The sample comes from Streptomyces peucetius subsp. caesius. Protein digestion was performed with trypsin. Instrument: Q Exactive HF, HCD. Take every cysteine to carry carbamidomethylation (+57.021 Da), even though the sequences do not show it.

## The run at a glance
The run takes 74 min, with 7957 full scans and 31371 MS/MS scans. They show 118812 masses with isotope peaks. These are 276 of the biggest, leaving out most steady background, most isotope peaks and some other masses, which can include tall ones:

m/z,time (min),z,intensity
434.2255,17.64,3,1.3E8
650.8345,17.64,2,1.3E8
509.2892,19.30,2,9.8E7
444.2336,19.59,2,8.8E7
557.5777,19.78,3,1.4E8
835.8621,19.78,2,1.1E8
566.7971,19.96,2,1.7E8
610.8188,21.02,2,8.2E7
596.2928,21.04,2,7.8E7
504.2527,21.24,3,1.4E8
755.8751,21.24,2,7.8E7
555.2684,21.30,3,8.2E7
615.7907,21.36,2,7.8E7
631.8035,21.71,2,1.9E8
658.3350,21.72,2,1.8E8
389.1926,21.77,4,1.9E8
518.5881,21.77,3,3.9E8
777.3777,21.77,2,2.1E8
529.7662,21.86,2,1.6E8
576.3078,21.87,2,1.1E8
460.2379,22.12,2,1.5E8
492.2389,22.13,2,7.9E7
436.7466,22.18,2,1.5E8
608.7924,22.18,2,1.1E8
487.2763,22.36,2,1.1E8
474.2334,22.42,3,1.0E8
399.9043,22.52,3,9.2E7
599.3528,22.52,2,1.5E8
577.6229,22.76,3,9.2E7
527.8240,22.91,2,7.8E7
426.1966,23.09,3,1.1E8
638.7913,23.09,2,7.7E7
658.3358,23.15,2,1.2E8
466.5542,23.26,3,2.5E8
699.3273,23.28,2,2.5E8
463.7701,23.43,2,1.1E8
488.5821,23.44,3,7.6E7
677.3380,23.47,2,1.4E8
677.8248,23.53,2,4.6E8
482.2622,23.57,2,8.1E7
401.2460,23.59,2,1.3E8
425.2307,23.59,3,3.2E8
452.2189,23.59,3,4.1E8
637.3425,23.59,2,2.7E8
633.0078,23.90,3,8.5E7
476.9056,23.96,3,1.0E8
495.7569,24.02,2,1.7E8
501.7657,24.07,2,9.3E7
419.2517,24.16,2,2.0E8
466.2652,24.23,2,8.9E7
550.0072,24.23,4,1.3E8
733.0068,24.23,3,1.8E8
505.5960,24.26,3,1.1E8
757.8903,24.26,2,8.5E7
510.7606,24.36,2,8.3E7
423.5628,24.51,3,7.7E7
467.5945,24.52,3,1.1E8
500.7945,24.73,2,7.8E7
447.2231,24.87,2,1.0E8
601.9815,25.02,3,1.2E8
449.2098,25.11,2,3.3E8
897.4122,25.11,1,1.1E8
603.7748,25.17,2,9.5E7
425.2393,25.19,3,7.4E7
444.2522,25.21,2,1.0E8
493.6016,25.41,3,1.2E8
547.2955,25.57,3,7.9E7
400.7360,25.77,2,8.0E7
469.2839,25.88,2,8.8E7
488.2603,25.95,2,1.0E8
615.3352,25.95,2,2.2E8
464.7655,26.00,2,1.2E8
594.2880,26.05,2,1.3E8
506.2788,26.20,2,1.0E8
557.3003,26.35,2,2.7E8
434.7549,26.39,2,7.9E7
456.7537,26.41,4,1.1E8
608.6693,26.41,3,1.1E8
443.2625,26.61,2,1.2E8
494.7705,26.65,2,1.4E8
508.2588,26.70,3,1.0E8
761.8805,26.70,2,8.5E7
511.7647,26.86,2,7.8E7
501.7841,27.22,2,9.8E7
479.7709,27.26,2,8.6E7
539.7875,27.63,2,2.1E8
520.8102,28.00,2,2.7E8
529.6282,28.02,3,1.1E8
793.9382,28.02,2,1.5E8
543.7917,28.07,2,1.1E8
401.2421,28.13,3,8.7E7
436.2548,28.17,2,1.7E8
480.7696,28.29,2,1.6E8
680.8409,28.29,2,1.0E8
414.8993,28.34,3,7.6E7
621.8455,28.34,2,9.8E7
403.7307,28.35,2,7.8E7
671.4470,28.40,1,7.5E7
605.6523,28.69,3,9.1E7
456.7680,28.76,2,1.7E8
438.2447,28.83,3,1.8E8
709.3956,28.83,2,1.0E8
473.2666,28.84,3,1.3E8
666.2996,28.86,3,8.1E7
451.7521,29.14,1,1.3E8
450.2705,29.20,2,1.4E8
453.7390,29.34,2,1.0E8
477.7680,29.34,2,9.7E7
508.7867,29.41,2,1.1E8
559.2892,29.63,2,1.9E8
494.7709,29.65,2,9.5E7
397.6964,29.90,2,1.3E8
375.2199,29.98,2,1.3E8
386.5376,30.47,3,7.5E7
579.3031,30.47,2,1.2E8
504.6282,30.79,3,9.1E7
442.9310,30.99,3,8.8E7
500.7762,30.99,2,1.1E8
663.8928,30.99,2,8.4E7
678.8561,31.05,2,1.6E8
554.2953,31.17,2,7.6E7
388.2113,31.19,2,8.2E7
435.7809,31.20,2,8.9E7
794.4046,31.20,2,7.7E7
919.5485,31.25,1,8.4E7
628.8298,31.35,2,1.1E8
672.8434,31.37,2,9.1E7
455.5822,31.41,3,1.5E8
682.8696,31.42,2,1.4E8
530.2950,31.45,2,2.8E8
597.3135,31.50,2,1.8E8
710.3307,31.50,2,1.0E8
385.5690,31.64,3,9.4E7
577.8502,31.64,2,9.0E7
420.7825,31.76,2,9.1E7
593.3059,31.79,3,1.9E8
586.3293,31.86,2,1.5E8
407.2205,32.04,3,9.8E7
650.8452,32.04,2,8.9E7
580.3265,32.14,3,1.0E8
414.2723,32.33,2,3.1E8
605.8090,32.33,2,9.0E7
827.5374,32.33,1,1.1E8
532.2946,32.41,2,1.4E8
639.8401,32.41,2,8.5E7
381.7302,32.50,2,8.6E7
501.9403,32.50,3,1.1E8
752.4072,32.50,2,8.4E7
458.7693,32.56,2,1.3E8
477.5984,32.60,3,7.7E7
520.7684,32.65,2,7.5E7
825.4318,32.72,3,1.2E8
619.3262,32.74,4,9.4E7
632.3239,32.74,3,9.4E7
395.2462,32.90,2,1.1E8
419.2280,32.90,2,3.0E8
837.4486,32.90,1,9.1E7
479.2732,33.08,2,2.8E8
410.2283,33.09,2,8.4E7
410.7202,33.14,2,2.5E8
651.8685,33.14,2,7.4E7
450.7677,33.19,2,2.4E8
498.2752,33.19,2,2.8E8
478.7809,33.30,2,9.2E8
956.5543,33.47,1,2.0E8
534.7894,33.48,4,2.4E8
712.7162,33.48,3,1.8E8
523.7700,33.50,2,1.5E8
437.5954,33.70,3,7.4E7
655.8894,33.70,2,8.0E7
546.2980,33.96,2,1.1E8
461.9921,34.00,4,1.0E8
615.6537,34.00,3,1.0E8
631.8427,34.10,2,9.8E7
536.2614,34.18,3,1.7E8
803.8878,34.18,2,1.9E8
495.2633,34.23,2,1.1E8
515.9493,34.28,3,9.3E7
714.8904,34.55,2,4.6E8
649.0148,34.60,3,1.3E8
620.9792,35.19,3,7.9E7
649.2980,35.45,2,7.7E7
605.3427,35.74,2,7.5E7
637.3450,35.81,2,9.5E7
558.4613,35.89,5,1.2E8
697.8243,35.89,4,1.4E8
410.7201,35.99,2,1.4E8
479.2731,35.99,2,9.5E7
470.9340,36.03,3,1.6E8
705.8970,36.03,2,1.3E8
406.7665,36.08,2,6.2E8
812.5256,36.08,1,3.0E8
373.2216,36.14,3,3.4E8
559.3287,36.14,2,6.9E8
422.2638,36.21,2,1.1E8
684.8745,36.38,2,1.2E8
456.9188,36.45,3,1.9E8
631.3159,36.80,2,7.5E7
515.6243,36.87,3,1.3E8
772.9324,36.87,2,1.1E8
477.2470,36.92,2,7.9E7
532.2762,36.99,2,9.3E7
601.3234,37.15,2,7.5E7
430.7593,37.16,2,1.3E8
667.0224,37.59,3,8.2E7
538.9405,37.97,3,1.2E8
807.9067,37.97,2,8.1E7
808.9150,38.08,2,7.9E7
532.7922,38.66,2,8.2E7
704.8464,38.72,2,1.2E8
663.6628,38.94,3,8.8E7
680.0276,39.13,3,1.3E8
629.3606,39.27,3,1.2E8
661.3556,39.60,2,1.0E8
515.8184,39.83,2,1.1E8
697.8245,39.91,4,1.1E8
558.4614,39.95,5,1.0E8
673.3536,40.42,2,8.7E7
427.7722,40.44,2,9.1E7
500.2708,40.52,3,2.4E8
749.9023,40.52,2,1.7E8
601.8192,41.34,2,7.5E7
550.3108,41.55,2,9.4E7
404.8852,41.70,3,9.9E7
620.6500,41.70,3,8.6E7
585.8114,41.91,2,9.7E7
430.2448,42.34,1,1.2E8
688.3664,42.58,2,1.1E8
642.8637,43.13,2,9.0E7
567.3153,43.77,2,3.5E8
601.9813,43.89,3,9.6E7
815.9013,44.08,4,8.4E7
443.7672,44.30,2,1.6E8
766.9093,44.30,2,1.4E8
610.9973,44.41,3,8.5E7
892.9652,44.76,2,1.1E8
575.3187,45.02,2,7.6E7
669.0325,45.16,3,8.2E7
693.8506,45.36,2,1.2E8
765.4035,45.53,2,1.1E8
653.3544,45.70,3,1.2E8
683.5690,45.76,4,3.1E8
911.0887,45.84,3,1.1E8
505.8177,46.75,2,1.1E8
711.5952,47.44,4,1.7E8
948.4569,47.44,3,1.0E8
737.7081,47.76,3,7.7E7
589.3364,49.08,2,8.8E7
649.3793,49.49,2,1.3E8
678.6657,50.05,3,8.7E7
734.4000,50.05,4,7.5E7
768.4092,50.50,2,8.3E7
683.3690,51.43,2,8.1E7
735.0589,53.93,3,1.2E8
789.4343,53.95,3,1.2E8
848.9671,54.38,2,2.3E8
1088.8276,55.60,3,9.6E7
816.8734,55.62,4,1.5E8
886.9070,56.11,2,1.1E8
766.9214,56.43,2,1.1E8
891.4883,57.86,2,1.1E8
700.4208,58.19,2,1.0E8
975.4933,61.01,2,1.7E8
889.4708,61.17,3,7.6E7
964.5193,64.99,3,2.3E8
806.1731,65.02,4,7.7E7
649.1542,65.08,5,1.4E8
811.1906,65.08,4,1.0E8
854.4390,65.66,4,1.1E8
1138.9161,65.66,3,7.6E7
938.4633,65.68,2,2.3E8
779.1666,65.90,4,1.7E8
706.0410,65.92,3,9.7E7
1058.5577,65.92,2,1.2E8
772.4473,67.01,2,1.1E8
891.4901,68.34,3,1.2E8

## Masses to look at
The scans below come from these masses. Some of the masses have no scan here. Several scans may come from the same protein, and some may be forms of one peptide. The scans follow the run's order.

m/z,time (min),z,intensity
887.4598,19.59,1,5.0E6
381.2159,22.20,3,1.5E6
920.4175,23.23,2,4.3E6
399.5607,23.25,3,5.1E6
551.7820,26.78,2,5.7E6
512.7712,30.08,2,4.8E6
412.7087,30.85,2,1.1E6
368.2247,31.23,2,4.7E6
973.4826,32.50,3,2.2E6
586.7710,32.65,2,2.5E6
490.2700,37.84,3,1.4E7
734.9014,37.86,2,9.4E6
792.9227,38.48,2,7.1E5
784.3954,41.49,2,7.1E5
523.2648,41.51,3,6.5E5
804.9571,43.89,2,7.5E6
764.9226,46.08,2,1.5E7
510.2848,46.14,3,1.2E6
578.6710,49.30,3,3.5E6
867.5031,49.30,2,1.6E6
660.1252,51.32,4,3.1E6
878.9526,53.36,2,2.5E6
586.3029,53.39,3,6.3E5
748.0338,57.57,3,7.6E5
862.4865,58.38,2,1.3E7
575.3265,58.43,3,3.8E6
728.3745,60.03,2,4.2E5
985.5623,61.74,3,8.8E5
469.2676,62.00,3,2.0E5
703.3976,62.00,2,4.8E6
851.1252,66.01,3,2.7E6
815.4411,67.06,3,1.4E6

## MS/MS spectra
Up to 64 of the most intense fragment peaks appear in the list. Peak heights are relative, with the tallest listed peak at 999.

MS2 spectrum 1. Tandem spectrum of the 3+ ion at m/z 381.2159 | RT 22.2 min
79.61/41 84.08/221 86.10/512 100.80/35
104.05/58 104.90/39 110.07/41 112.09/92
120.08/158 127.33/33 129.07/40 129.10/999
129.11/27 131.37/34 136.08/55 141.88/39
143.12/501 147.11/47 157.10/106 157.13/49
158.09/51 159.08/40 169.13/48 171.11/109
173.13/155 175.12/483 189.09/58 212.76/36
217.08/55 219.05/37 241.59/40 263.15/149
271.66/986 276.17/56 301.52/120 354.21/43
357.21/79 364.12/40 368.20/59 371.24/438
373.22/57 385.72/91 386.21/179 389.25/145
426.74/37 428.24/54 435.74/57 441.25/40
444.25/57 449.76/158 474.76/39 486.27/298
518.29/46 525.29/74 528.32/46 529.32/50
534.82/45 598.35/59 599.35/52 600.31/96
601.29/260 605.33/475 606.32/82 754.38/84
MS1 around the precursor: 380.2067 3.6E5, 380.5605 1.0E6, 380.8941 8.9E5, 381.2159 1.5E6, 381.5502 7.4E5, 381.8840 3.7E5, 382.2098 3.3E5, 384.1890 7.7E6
Call: AVTVERDPVR [firm]
Fragment matches:
R-NH3 immonium	112.09
R immonium	129.11
a2	143.12
y1-NH3	158.09
b2	171.11
y1	175.12
y3-NH3	354.21
y3	371.24
y7-H2O++	426.74
y7++	435.74
y4	486.27

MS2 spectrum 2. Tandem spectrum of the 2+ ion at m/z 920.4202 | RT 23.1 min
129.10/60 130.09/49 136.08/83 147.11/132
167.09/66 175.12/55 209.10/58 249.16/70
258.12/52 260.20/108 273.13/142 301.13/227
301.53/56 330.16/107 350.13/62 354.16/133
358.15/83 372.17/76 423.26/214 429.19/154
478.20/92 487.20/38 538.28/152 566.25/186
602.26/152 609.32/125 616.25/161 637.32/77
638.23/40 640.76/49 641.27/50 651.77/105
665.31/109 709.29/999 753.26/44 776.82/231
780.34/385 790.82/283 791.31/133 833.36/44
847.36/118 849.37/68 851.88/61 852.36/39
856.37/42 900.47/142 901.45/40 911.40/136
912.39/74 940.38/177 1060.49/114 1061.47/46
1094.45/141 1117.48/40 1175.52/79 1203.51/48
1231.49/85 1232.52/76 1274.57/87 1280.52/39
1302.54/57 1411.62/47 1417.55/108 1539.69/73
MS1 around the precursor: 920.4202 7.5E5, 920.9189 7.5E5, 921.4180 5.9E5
Call: unassigned

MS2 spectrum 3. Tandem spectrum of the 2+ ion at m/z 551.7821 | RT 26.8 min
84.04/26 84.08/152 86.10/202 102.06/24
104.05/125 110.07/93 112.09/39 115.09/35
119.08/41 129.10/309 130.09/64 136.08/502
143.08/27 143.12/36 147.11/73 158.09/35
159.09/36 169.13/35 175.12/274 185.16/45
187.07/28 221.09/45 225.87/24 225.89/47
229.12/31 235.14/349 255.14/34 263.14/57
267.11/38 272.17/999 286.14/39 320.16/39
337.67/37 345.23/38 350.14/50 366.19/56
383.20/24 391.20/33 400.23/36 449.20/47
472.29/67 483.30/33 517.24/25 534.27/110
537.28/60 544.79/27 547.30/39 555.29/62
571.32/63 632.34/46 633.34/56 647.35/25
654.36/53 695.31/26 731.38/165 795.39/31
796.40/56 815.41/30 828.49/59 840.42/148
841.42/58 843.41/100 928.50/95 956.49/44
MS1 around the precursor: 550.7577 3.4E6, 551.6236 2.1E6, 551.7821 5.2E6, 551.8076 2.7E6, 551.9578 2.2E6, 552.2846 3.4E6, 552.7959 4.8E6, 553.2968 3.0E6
Call: VYGEVAPDPR [firm]
Fragment matches:
E-H2O immonium	84.04
E immonium	102.06
R-NH3 immonium	112.09
Y immonium	136.08
y1-NH3	158.09
y1	175.12
internal GE	187.07
internal YG	221.09
internal EV	229.12
a2	235.14
y2-NH3	255.14
b2	263.14
y2	272.17
internal GEV	286.14
b3	320.16
internal YGE	350.14
b4	449.20
y5-H2O	537.28
y5	555.29
y6	654.36
y8	840.42

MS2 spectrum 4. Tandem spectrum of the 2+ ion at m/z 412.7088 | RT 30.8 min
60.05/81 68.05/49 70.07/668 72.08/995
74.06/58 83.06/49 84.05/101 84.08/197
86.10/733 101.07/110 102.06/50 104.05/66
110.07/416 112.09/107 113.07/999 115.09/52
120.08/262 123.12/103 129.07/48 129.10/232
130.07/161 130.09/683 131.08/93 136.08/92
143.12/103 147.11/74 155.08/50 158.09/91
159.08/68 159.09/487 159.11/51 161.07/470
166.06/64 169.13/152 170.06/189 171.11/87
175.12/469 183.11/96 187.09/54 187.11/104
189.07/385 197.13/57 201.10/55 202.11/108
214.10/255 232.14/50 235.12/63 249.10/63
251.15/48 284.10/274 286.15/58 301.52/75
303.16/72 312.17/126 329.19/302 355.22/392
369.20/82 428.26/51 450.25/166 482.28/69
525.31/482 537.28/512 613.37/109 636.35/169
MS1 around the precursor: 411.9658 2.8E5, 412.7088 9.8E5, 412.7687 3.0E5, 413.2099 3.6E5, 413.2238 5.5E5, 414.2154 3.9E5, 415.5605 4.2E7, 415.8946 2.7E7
Call: GMVSFQR [good]
Protein: SRPBCC family protein (OGH68_31105, A0ABY6IEP4)
Fragment matches:
S immonium	60.05
V immonium	72.08
Q-NH3 immonium	84.05
Q immonium	101.07
M immonium	104.05
R-NH3 immonium	112.09
F immonium	120.08
y1-NH3	158.09
a2	161.07
y1	175.12
b2	189.07
y2-NH3	286.15
y3	450.25
y4	537.28
y5	636.35

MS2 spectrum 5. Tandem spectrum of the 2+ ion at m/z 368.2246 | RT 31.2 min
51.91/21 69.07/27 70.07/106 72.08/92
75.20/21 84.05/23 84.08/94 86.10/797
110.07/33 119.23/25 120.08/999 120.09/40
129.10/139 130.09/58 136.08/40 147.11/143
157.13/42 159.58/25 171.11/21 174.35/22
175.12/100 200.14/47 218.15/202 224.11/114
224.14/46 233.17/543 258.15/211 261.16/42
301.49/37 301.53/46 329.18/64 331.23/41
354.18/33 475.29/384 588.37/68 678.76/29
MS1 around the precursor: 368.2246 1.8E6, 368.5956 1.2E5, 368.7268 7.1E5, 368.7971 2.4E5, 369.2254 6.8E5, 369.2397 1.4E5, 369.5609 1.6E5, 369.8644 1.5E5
Call: FISGLAK [firm]
Fragment matches:
K-NH3 immonium	84.08
L/I immonium	86.10
F immonium	120.08
y1-H2O	129.10
y1-NH3	130.09
y1	147.11
internal GL	171.11
y2-H2O	200.14
y2	218.15
a2	233.17
internal ISG	258.15
b2	261.16
internal SGLA	329.18
y3	331.23
y5	475.29
y6	588.37

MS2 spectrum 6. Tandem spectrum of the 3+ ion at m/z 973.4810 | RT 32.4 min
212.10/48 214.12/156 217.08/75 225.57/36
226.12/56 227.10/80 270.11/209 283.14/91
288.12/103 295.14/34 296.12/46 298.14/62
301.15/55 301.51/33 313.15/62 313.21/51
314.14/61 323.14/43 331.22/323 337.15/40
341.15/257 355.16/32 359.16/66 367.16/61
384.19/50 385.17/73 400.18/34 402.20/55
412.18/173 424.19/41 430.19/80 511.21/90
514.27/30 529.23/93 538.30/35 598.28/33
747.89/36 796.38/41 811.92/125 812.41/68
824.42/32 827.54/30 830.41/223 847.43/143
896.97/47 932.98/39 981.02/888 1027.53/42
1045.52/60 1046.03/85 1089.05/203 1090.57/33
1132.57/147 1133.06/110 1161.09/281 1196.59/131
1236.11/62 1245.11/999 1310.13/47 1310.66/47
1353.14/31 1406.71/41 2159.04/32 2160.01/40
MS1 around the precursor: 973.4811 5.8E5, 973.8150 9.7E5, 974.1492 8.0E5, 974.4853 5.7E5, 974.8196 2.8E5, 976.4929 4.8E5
Call: no reliable match

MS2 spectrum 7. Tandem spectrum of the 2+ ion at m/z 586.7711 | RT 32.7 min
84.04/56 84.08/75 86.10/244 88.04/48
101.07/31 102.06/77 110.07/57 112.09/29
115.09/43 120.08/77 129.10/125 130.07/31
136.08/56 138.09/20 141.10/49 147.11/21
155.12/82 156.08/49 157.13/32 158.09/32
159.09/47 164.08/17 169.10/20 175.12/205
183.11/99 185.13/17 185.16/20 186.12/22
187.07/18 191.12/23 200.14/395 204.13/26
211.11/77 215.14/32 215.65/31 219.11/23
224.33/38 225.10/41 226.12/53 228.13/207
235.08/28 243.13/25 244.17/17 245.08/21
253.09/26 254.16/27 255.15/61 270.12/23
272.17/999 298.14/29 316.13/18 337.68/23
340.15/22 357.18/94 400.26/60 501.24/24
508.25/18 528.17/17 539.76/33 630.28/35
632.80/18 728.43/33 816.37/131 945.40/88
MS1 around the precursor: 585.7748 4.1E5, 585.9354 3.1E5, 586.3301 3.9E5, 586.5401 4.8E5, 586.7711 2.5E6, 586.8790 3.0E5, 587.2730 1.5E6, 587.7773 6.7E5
Call: NLEWENDPR [firm]
Fragment matches:
E-H2O immonium	84.04
L/I immonium	86.10
D immonium	88.04
E immonium	102.06
R-NH3 immonium	112.09
y1-NH3	158.09
W immonium	159.09
y1	175.12
a2	200.14
b2-NH3	211.11
internal LE-CO	215.14
b2	228.13
internal LE	243.13
y2-H2O	254.16
y2-NH3	255.15
y2	272.17
internal EW	316.13
b3-NH3	340.15
b3	357.18
y4	501.24
y6	816.37
y7	945.40

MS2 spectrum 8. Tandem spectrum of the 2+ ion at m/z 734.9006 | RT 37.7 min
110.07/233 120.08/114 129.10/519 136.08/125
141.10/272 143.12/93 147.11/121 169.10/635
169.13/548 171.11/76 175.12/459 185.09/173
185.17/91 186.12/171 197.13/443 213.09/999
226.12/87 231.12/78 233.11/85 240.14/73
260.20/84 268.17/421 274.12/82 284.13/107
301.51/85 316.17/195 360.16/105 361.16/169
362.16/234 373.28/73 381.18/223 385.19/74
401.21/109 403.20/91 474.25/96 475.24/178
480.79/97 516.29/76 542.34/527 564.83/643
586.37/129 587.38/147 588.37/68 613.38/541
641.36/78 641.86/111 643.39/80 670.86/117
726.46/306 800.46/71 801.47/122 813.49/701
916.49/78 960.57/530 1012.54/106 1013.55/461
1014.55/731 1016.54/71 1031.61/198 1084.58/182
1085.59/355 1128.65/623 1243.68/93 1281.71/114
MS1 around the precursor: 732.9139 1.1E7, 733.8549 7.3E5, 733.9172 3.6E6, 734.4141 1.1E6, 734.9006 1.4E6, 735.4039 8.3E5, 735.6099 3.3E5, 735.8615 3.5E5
Call: GAPDPAFSLAPAAKR [firm]
Fragment matches:
F immonium	120.08
y1	175.12
b3	226.12
internal APA	240.14
internal APD	284.13
internal PAF	316.17
internal APDP	381.18
internal PAFS	403.20
y9++	480.79
internal PAFSL	516.29
y5	542.34
y11++	564.83
y6	613.38
y7	726.46
y8	813.49
y9	960.57
y10	1031.61
y11	1128.65
y12	1243.68

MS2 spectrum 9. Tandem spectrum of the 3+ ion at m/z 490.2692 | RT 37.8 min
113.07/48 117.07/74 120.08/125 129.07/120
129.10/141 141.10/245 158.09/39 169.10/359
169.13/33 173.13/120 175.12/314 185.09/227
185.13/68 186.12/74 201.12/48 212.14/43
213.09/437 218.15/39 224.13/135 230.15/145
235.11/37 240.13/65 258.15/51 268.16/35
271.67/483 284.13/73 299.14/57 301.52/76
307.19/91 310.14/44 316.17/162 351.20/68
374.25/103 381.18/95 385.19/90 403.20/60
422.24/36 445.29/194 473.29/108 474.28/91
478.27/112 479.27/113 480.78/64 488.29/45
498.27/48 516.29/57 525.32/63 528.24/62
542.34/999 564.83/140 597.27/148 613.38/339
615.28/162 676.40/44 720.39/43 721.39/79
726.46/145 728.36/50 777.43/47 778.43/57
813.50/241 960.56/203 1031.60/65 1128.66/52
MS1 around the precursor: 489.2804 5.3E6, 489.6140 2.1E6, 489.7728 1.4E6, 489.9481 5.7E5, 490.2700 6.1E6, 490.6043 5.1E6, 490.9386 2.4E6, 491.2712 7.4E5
Same neutral mass as scan 8, at another charge and at about the same time. The peaks in common include that scan's y6, y7, y8, y9, y9++, y10, y11 and y11++.
Call: GAPDPAFSLAPAAKR [firm]
Fragment matches:
F immonium	120.08
b2	129.07
internal AP-CO	141.10
y1-NH3	158.09
internal AP	169.10
internal SL-CO	173.13
y1	175.12
internal PD-CO	185.09
internal LA	185.13
internal SL	201.12
internal PD	213.09
internal FS	235.11
internal APA	240.13
y5++	271.67
internal APD	284.13
y6++	307.19
internal PDP	310.14
internal PAF	316.17
y3	374.25
internal APDP	381.18
internal PAFS	403.20
y4	445.29
y9++	480.78
y5-NH3	525.32
internal PDPAF	528.24
y5	542.34
y11++	564.83
y6	613.38
internal PDPAFS	615.28
y7	726.46
y8	813.50
y9	960.56
y10	1031.60
y11	1128.66

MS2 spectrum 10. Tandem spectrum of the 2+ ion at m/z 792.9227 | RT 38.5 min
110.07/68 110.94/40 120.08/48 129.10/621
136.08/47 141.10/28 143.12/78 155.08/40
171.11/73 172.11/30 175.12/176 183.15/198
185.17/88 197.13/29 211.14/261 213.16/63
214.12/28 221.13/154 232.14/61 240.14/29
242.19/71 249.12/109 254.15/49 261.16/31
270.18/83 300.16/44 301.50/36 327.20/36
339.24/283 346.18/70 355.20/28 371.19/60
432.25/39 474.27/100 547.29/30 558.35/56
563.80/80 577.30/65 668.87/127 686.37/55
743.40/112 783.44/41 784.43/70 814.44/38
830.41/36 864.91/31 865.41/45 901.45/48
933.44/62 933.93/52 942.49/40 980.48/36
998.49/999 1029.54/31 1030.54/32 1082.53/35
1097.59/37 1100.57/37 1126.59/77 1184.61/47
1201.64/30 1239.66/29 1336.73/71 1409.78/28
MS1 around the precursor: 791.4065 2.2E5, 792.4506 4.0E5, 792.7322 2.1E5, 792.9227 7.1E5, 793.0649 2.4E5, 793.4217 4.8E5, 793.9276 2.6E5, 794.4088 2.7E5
Call: TFPLKPASGPDLEGR [firm]
Protein: glycogen phosphorylase (glgP, A0ABY6IBX1)
Fragment matches:
F immonium	120.08
y1	175.12
a2	221.13
y2	232.14
b2	249.12
internal PLK	339.24
b3	346.18
y4	474.27
b11-H2O++	547.29
y11++	563.80
y13++	668.87
y8	830.41
y9	901.45
y10-H2O	980.48
y10	998.49
y11	1126.59
y12	1239.66
y13	1336.73
Another precursor seems to contribute: GLEAIASGAAPVGGATGGK/2 at m/z 792.43, with b2 171.11, y3 261.16, b3 300.16, b4 371.19, y9 743.40, y10 814.44, y13 1029.54, y14 1100.57

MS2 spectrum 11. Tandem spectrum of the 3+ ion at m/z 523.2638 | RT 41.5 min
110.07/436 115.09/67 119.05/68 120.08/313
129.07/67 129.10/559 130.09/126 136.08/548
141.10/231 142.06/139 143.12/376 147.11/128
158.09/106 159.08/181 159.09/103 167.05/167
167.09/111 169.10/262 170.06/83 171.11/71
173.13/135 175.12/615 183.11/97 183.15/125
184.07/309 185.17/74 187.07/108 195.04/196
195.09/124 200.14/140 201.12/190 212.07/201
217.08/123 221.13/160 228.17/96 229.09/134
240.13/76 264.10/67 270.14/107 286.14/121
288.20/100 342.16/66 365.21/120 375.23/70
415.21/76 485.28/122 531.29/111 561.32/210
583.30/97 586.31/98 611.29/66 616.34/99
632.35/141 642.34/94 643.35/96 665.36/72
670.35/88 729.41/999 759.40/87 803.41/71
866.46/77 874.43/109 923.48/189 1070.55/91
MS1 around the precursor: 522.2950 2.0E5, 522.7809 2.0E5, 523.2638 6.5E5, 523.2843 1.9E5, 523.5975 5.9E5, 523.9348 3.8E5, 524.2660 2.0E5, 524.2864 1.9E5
Call: NNPATFGHPAWSLR [firm]
Protein: DUF962 domain-containing protein (OGH68_05680, A0ABY6I1Z6)
Fragment matches:
H immonium	110.07
F immonium	120.08
y1-NH3	158.09
W immonium	159.09
y1	175.12
b2-NH3	212.07
b2	229.09
internal PAT	270.14
y2	288.20
internal FGH	342.16
y6++	365.21
y3	375.23
y4	561.32
y10++	586.31
internal PATFGH	611.29
y5	632.35
y12++	670.35
y6	729.41
y7	866.46
y8	923.48
y9	1070.55

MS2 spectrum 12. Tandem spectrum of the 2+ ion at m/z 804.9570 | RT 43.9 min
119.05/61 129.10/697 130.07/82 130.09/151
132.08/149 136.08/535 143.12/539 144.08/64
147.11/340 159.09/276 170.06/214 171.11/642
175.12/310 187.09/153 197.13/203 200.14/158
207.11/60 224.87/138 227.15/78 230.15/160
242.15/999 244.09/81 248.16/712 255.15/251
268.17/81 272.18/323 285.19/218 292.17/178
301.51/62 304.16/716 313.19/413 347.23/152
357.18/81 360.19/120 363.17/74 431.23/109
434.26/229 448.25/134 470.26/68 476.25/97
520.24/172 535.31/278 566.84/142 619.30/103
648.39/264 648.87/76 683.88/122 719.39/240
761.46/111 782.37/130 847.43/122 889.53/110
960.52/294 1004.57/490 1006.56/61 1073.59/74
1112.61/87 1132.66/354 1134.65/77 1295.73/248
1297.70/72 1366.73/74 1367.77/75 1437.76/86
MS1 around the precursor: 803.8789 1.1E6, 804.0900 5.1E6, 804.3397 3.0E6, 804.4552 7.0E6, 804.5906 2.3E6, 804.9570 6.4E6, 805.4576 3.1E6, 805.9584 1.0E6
Call: GLAAYKDQILTSVTK selected as M+1 [good]
Fragment matches:
y1-H2O	129.10
y1-NH3	130.09
Y immonium	136.08
a2	143.12
y1	147.11
b2	171.11
y2-H2O	230.15
b3	242.15
internal DQ	244.09
y2	248.16
a4	285.19
internal YK	292.17
b4	313.19
y3	347.23
internal DQI	357.18
b7++	360.19
y4	434.26
a5	448.25
internal DQIL	470.26
b5	476.25
y5	535.31
y10++	566.84
y6	648.39
y12++	683.88
y13++	719.39
y7	761.46
b8	847.43
y8	889.53
b9	960.52
y9	1004.57
b10	1073.59
y10	1132.66
y11	1295.73
y12	1366.73

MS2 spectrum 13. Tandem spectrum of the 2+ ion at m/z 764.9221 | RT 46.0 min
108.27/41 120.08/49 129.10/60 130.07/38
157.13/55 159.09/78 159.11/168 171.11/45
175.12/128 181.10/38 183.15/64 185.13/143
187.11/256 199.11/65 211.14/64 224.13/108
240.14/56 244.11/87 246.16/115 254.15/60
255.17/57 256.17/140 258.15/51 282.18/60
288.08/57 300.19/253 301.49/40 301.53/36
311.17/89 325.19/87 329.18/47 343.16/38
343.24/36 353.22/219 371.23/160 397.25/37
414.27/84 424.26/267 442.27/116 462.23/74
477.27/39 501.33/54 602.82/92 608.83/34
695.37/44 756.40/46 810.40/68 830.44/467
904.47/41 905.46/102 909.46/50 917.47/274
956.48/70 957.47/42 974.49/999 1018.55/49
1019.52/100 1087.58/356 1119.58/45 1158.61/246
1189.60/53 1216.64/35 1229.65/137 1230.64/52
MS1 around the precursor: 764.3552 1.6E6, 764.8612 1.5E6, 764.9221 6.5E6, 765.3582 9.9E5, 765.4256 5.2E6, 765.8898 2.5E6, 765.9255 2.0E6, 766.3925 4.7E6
Call: SVLAALGSPTAVSEAR [firm]
Fragment matches:
internal LA-CO	157.13
a2	159.11
internal LG	171.11
y1	175.12
internal PT-H2O	181.10
internal LA	185.13
b2	187.11
internal PT	199.11
internal LGS-H2O	240.14
y2	246.16
internal LAA	256.17
internal LGS	258.15
b3-H2O	282.18
b3	300.19
internal ALGS	329.18
internal GSPT	343.16
b4-H2O	353.22
b4	371.23
a5	414.27
b5-H2O	424.26
b5	442.27
y4	462.23
p-NH3++	756.40
y8	830.44
y9	917.47
y10-H2O	956.48
y10-NH3	957.47
y10	974.49
y11	1087.58
y12	1158.61
y13	1229.65

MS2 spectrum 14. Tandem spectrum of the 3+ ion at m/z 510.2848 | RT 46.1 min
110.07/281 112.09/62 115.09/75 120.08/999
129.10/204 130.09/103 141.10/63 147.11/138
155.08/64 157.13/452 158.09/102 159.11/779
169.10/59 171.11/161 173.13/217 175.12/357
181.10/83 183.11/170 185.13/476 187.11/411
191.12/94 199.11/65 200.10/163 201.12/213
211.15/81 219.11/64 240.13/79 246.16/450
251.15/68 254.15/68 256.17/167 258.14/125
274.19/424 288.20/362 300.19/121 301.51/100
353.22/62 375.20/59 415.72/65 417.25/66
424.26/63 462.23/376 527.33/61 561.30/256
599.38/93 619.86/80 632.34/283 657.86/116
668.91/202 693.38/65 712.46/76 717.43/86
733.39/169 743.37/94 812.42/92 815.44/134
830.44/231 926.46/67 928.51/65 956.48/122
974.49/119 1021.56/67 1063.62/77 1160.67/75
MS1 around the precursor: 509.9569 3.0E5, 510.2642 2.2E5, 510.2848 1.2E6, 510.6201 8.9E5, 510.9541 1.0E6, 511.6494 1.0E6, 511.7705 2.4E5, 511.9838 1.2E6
The same neutral mass as scan 13, at another charge and at about the same time. The peaks in common include that scan's b2, b3, y1, y2, y4, y8 and y10.
Call: SVLAALGSPTAVSEAR [firm]
Fragment matches:
R-NH3 immonium	112.09
y1-NH3	158.09
a2	159.11
b2-H2O	169.10
y1	175.12
b2	187.11
internal LGS-H2O	240.13
y2	246.16
internal LAA	256.17
internal LGS	258.14
b3	300.19
b4-H2O	353.22
y3	375.20
y8++	415.72
b5-H2O	424.26
y4	462.23
y5	561.30
y6	632.34
y7	733.39
y8-H2O	812.42
y8	830.44
y10-H2O	956.48
y10	974.49

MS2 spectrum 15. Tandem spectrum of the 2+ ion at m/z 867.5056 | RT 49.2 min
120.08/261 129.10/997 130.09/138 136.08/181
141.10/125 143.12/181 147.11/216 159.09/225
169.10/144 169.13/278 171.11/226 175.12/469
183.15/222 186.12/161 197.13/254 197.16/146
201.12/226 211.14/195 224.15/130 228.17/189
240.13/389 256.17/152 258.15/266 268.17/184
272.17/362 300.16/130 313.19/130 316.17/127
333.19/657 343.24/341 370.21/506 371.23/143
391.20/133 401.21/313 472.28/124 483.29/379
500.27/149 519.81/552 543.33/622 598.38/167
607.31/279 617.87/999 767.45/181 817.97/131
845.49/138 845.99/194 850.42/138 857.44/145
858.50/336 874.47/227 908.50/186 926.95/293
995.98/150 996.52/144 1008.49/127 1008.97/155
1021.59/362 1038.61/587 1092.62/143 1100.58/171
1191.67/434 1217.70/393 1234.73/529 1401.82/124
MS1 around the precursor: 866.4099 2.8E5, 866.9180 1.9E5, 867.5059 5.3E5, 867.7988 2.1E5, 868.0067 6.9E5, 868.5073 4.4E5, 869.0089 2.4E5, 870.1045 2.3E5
Call: KLIDDLKHEVPIWK [good]
Protein: Molybdenum cofactor biosynthesis protein MoaE (OGH68_24320, A0ABY6IBA7)
Fragment matches:
y1-H2O	129.10
y1-NH3	130.09
y1	147.11
W immonium	159.09
y2-NH3	316.17
y2	333.19
y4	543.33
p-H2O++	858.50
y7	908.50
b9	1092.62
b10	1191.67
b12	1401.82

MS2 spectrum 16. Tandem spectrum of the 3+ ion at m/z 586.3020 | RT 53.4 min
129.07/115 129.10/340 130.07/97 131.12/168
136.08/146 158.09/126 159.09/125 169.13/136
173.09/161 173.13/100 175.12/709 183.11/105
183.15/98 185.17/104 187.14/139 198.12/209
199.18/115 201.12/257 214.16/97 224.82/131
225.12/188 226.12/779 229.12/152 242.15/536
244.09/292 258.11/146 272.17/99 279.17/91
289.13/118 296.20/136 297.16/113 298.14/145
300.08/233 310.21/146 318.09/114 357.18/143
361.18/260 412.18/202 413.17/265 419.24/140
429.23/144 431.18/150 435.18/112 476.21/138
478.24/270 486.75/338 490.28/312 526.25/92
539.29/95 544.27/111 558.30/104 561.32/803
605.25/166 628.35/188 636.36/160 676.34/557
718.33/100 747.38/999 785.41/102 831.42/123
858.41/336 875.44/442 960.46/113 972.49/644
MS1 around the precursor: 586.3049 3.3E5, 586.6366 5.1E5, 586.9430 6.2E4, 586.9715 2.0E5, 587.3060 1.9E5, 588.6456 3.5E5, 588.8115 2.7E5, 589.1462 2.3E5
Call: LQLDDSLPQADAALMR [firm]
Fragment matches:
y1-NH3	158.09
internal SL-CO	173.13
y1	175.12
internal SL-H2O	183.11
internal PQ-CO	198.12
internal SL	201.12
a2	214.16
b2-NH3	225.12
internal PQ	226.12
internal LD	229.12
b2	242.15
internal ADA	258.11
y2-NH3	289.13
internal PQA	297.16
internal DDS-H2O	300.08
internal DDS	318.09
internal PQAD	412.18
y3	419.24
internal LDDS	431.18
y9-NH3++	478.24
y9++	486.75
y4	490.28
y5	561.32
y6	676.34
y7	747.38
b7	785.41
y8-NH3	858.41
y8	875.44
y9	972.49
Another precursor seems to contribute: AGDIVTLKEILEDGER/3 at m/z 586.65, with b2 129.07, b3 244.09, b4 357.18, y3 361.18, y4 476.21, y5 605.25, y6 718.33, y7 831.42, y8 960.46

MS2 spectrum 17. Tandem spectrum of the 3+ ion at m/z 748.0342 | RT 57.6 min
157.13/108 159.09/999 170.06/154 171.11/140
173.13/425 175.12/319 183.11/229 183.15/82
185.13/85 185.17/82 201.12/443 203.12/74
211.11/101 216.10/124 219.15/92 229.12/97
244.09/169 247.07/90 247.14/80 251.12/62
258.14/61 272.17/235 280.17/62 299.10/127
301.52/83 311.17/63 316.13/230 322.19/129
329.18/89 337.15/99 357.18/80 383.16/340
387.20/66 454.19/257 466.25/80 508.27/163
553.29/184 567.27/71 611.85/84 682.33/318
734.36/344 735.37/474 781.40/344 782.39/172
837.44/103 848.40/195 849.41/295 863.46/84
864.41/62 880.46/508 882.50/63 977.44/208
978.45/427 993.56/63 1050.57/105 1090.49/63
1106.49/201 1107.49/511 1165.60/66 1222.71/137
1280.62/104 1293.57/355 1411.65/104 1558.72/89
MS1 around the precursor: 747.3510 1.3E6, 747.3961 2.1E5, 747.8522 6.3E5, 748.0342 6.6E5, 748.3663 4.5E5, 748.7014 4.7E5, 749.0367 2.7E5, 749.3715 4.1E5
Call: not identified

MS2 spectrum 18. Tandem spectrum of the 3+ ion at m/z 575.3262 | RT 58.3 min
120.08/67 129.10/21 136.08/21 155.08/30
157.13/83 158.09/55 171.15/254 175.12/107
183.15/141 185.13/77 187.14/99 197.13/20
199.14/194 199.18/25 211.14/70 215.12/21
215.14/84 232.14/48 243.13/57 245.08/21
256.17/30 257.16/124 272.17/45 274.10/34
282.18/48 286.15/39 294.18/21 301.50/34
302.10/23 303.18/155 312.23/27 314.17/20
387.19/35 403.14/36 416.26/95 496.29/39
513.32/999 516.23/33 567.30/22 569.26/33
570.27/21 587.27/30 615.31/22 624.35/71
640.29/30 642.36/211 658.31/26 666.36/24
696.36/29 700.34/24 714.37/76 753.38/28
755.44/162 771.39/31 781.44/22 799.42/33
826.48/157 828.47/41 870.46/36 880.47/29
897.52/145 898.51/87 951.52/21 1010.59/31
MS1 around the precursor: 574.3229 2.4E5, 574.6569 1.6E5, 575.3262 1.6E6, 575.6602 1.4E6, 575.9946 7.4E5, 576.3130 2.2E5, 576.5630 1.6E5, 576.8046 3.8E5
Call: VVLTGDELAALEPIAGR [firm]
Fragment matches:
internal LA-CO	157.13
y1-NH3	158.09
a2	171.15
y1	175.12
internal PI-CO	183.15
internal LA	185.13
internal LT-CO	187.14
internal LT-H2O	197.13
b2	199.14
internal PI	211.14
y2-NH3	215.12
internal LT	215.14
y2	232.14
internal DE	245.08
internal LAA	256.17
y5++	257.16
internal TGD	274.10
internal PIA	282.18
y3-NH3	286.15
internal GDE	302.10
y3	303.18
b3	312.23
internal ELA	314.17
internal LTGD	387.19
internal TGDE	403.14
y4	416.26
y5-NH3	496.29
y5	513.32
y6-H2O	624.35
y6	642.36
b7-H2O	696.36
b7	714.37
y7	755.44
y8	826.48
b9-H2O	880.47
y9	897.52
b10-H2O	951.52
y10	1010.59

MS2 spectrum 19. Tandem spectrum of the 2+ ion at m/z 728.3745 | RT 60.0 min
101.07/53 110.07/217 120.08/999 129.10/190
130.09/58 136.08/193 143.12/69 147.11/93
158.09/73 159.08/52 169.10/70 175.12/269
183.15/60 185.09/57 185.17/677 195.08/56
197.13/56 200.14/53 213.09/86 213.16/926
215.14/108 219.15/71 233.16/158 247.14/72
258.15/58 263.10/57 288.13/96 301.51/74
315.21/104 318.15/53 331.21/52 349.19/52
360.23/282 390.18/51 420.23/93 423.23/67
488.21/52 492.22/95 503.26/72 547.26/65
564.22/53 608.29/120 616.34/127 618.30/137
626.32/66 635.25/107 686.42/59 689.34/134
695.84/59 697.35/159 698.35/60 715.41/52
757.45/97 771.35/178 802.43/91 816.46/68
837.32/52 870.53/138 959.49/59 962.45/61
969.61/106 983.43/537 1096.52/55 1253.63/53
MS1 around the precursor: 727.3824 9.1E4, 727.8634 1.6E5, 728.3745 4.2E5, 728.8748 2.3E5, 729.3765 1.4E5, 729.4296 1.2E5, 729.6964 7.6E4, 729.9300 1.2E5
Call: IVFLPDYGMAMAK [firm]
Protein: glycogen phosphorylase (glgP, A0ABY6IBX1)
Fragment matches:
F immonium	120.08
y1-H2O	129.10
y1-NH3	130.09
Y immonium	136.08
y1	147.11
internal PD-CO	185.09
a2	185.17
y2-H2O	200.14
internal PD	213.09
b2	213.16
internal VF-CO	219.15
internal VF	247.14
y3	349.19
b3	360.23
y4	420.23
y9++	492.22
y6	608.29
internal PDYGMA	635.25
y7	771.35
y9	983.43
y10	1096.52

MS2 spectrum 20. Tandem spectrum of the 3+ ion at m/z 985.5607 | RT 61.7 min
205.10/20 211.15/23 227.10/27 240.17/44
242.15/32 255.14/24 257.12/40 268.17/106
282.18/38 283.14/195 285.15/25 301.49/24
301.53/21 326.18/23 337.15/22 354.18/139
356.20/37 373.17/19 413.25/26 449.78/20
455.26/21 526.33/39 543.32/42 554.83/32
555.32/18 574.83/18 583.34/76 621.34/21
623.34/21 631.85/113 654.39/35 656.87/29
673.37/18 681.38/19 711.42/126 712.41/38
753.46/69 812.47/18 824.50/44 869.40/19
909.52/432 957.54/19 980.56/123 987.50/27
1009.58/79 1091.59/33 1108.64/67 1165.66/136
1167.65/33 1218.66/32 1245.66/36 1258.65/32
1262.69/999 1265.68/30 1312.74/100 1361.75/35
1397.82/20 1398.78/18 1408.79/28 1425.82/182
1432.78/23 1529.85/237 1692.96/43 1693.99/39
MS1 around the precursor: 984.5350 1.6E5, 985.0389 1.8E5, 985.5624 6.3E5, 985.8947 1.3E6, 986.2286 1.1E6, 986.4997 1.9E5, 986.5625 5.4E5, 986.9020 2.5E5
Call: KGNILQVAGQVGFLPAVPGQAPTPAGPTLR [firm]
Fragment matches:
internal GF	205.10
internal LP	211.15
internal LQ	242.15
internal AGQ	257.12
internal PAV	268.17
internal LPA	282.18
b3-NH3	283.14
internal GNI	285.15
internal PGQA	354.18
b4	413.25
y9++	455.26
b5	526.33
y5	543.32
b11++	554.83
b12-NH3++	574.83
b12++	583.34
y13-NH3++	623.34
y13++	631.85
b6	654.39
b13++	656.87
y14++	681.38
y7	711.42
b7	753.46
y8	812.47
b8	824.50
y9	909.52
y10	980.56
b10	1009.58
y11-NH3	1091.59
b11	1108.64
b12	1165.66
y13-NH3	1245.66
y13	1262.69
b13	1312.74
y14	1361.75
a14	1397.82
b14-NH3	1408.79
b14	1425.82
y15	1432.78
y16	1529.85
b17	1692.96

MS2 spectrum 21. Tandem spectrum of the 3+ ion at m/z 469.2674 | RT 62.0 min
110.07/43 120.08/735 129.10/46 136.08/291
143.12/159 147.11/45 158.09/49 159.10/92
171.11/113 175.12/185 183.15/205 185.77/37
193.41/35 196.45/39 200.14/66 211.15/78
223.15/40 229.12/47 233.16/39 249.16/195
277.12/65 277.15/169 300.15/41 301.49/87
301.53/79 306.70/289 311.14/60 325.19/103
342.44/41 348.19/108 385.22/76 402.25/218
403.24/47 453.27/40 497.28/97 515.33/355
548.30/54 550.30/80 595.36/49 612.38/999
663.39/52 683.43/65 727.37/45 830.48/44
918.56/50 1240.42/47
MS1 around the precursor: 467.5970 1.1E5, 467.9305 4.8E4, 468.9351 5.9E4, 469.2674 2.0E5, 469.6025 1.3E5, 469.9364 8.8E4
Call: YLAVEFAPLNIR [firm]
Fragment matches:
F immonium	120.08
Y immonium	136.08
internal AV-CO	143.12
y1-NH3	158.09
internal AV	171.11
y1	175.12
internal PL-CO	183.15
internal PL	211.15
internal VE	229.12
a2	249.16
internal EF	277.12
b2	277.15
internal AVE	300.15
y5++	306.70
internal PLN	325.19
b3	348.19
y3-NH3	385.22
y3	402.25
y4	515.33
y5-NH3	595.36
y5	612.38
y6	683.43
y7	830.48

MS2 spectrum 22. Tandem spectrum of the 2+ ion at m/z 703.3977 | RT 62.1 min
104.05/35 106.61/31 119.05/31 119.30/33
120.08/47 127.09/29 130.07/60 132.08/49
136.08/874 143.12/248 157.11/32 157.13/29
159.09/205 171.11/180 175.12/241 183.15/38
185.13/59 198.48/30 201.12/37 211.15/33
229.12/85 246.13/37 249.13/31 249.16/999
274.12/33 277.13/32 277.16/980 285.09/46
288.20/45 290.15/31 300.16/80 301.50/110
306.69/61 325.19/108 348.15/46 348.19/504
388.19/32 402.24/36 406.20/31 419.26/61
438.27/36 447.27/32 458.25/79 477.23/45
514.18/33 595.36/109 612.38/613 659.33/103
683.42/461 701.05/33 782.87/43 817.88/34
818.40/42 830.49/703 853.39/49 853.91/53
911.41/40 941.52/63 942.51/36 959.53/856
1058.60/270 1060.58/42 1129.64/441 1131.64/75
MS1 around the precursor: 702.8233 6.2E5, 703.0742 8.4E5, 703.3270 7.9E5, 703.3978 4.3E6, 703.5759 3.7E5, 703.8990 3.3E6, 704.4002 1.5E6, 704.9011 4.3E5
Same neutral mass as scan 21, at another charge and at about the same time. The peaks in common include scan 21's b2, b3, y1, y3, y5, y6 and y7.
Call: YLAVEFAPLNIR [firm]
Fragment matches:
F immonium	120.08
Y immonium	136.08
internal AV-CO	143.12
y1-H2O	157.11
internal LA-CO	157.13
internal AV	171.11
y1	175.12
internal PL-CO	183.15
internal LA	185.13
internal VE-CO	201.12
internal PL	211.15
internal VE	229.12
a2	249.16
b2	277.16
y2	288.20
internal AVE	300.16
internal PLN	325.19
b3	348.19
y3	402.24
internal PLNI	438.27
y5-NH3	595.36
y5	612.38
y6	683.42
y7	830.49
y8-H2O	941.52
y8-NH3	942.51
y8	959.53
y9	1058.60
y10	1129.64

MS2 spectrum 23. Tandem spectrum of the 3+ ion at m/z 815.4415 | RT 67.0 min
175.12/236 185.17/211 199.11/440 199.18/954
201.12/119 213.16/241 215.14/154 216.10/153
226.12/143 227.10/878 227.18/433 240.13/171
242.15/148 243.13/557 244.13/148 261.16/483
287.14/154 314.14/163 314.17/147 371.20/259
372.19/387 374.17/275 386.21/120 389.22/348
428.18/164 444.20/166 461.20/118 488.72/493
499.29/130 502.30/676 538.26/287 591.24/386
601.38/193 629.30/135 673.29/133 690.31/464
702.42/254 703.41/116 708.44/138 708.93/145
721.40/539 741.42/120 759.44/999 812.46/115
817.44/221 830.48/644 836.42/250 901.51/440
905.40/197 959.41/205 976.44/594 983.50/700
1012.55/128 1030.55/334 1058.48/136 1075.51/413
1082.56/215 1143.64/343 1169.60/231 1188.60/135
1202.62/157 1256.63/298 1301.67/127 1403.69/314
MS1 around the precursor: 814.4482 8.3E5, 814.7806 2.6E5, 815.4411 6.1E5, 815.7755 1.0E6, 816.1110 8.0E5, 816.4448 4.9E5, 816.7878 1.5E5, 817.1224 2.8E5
Call: LIPSENYVSQAVLEAAGTVLQNK [firm]
Fragment matches:
internal VL-CO	185.17
a2	199.18
internal TV	201.12
internal VL	213.16
internal LE-CO	215.14
internal SQ	216.10
b2	227.18
internal LQ	242.15
internal LE	243.13
y2-NH3	244.13
y2	261.16
internal SQA	287.14
internal PSE	314.14
internal LEA	314.17
y3-NH3	372.19
internal VSQA	386.21
y3	389.22
internal PSEN	428.18
y4	502.30
internal PSENY	591.24
y5	601.38
internal PSENYV	690.31
y6	702.42
y14++	721.40
y7-H2O	741.42
y7	759.44
y8-H2O	812.46
y8	830.48
y9	901.51
y10-H2O	1012.55
y10	1030.55
y11	1143.64
b11	1202.62
b12	1301.67

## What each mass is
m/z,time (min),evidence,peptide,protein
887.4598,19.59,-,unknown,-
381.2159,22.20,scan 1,AVTVERDPVR,-
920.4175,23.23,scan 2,unknown,-
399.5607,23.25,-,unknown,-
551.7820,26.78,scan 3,VYGEVAPDPR,-
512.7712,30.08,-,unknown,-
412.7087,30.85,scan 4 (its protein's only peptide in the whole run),GMVSFQR,SRPBCC family protein (A0ABY6IEP4) (rests on one peptide)
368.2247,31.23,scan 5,FISGLAK,-
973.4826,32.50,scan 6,unknown,-
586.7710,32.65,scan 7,NLEWENDPR,-
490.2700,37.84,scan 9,GAPDPAFSLAPAAKR,-
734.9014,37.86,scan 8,GAPDPAFSLAPAAKR,-
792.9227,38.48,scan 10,TFPLKPASGPDLEGR,glgP
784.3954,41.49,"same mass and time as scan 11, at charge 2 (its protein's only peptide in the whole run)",NNPATFGHPAWSLR,DUF962 domain-containing protein (A0ABY6I1Z6) (rests on one peptide)
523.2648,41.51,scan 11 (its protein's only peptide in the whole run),NNPATFGHPAWSLR,DUF962 domain-containing protein (A0ABY6I1Z6) (rests on one peptide)
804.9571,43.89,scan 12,GLAAYKDQILTSVTK selected as M+1,-
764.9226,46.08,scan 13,SVLAALGSPTAVSEAR,-
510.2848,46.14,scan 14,SVLAALGSPTAVSEAR,-
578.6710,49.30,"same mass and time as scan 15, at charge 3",KLIDDLKHEVPIWK,Molybdenum cofactor biosynthesis protein MoaE (A0ABY6IBA7)
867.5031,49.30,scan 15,KLIDDLKHEVPIWK,Molybdenum cofactor biosynthesis protein MoaE (A0ABY6IBA7)
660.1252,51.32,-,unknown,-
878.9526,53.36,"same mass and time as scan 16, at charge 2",LQLDDSLPQADAALMR,-
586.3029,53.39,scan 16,LQLDDSLPQADAALMR,-
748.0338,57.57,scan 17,unknown,-
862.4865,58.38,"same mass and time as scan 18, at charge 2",VVLTGDELAALEPIAGR,-
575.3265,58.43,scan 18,VVLTGDELAALEPIAGR,-
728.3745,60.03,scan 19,IVFLPDYGMAMAK,glgP
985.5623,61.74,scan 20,KGNILQVAGQVGFLPAVPGQAPTPAGPTLR,-
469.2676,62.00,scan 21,YLAVEFAPLNIR,-
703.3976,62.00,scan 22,YLAVEFAPLNIR,-
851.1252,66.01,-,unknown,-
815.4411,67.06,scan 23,LIPSENYVSQAVLEAAGTVLQNK,-

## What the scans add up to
- Scans 10 and 19: 2 peptides of glycogen phosphorylase (glgP, A0ABY6IBX1). These scans cover residues 590-602 and 824-838 of its 892 residues.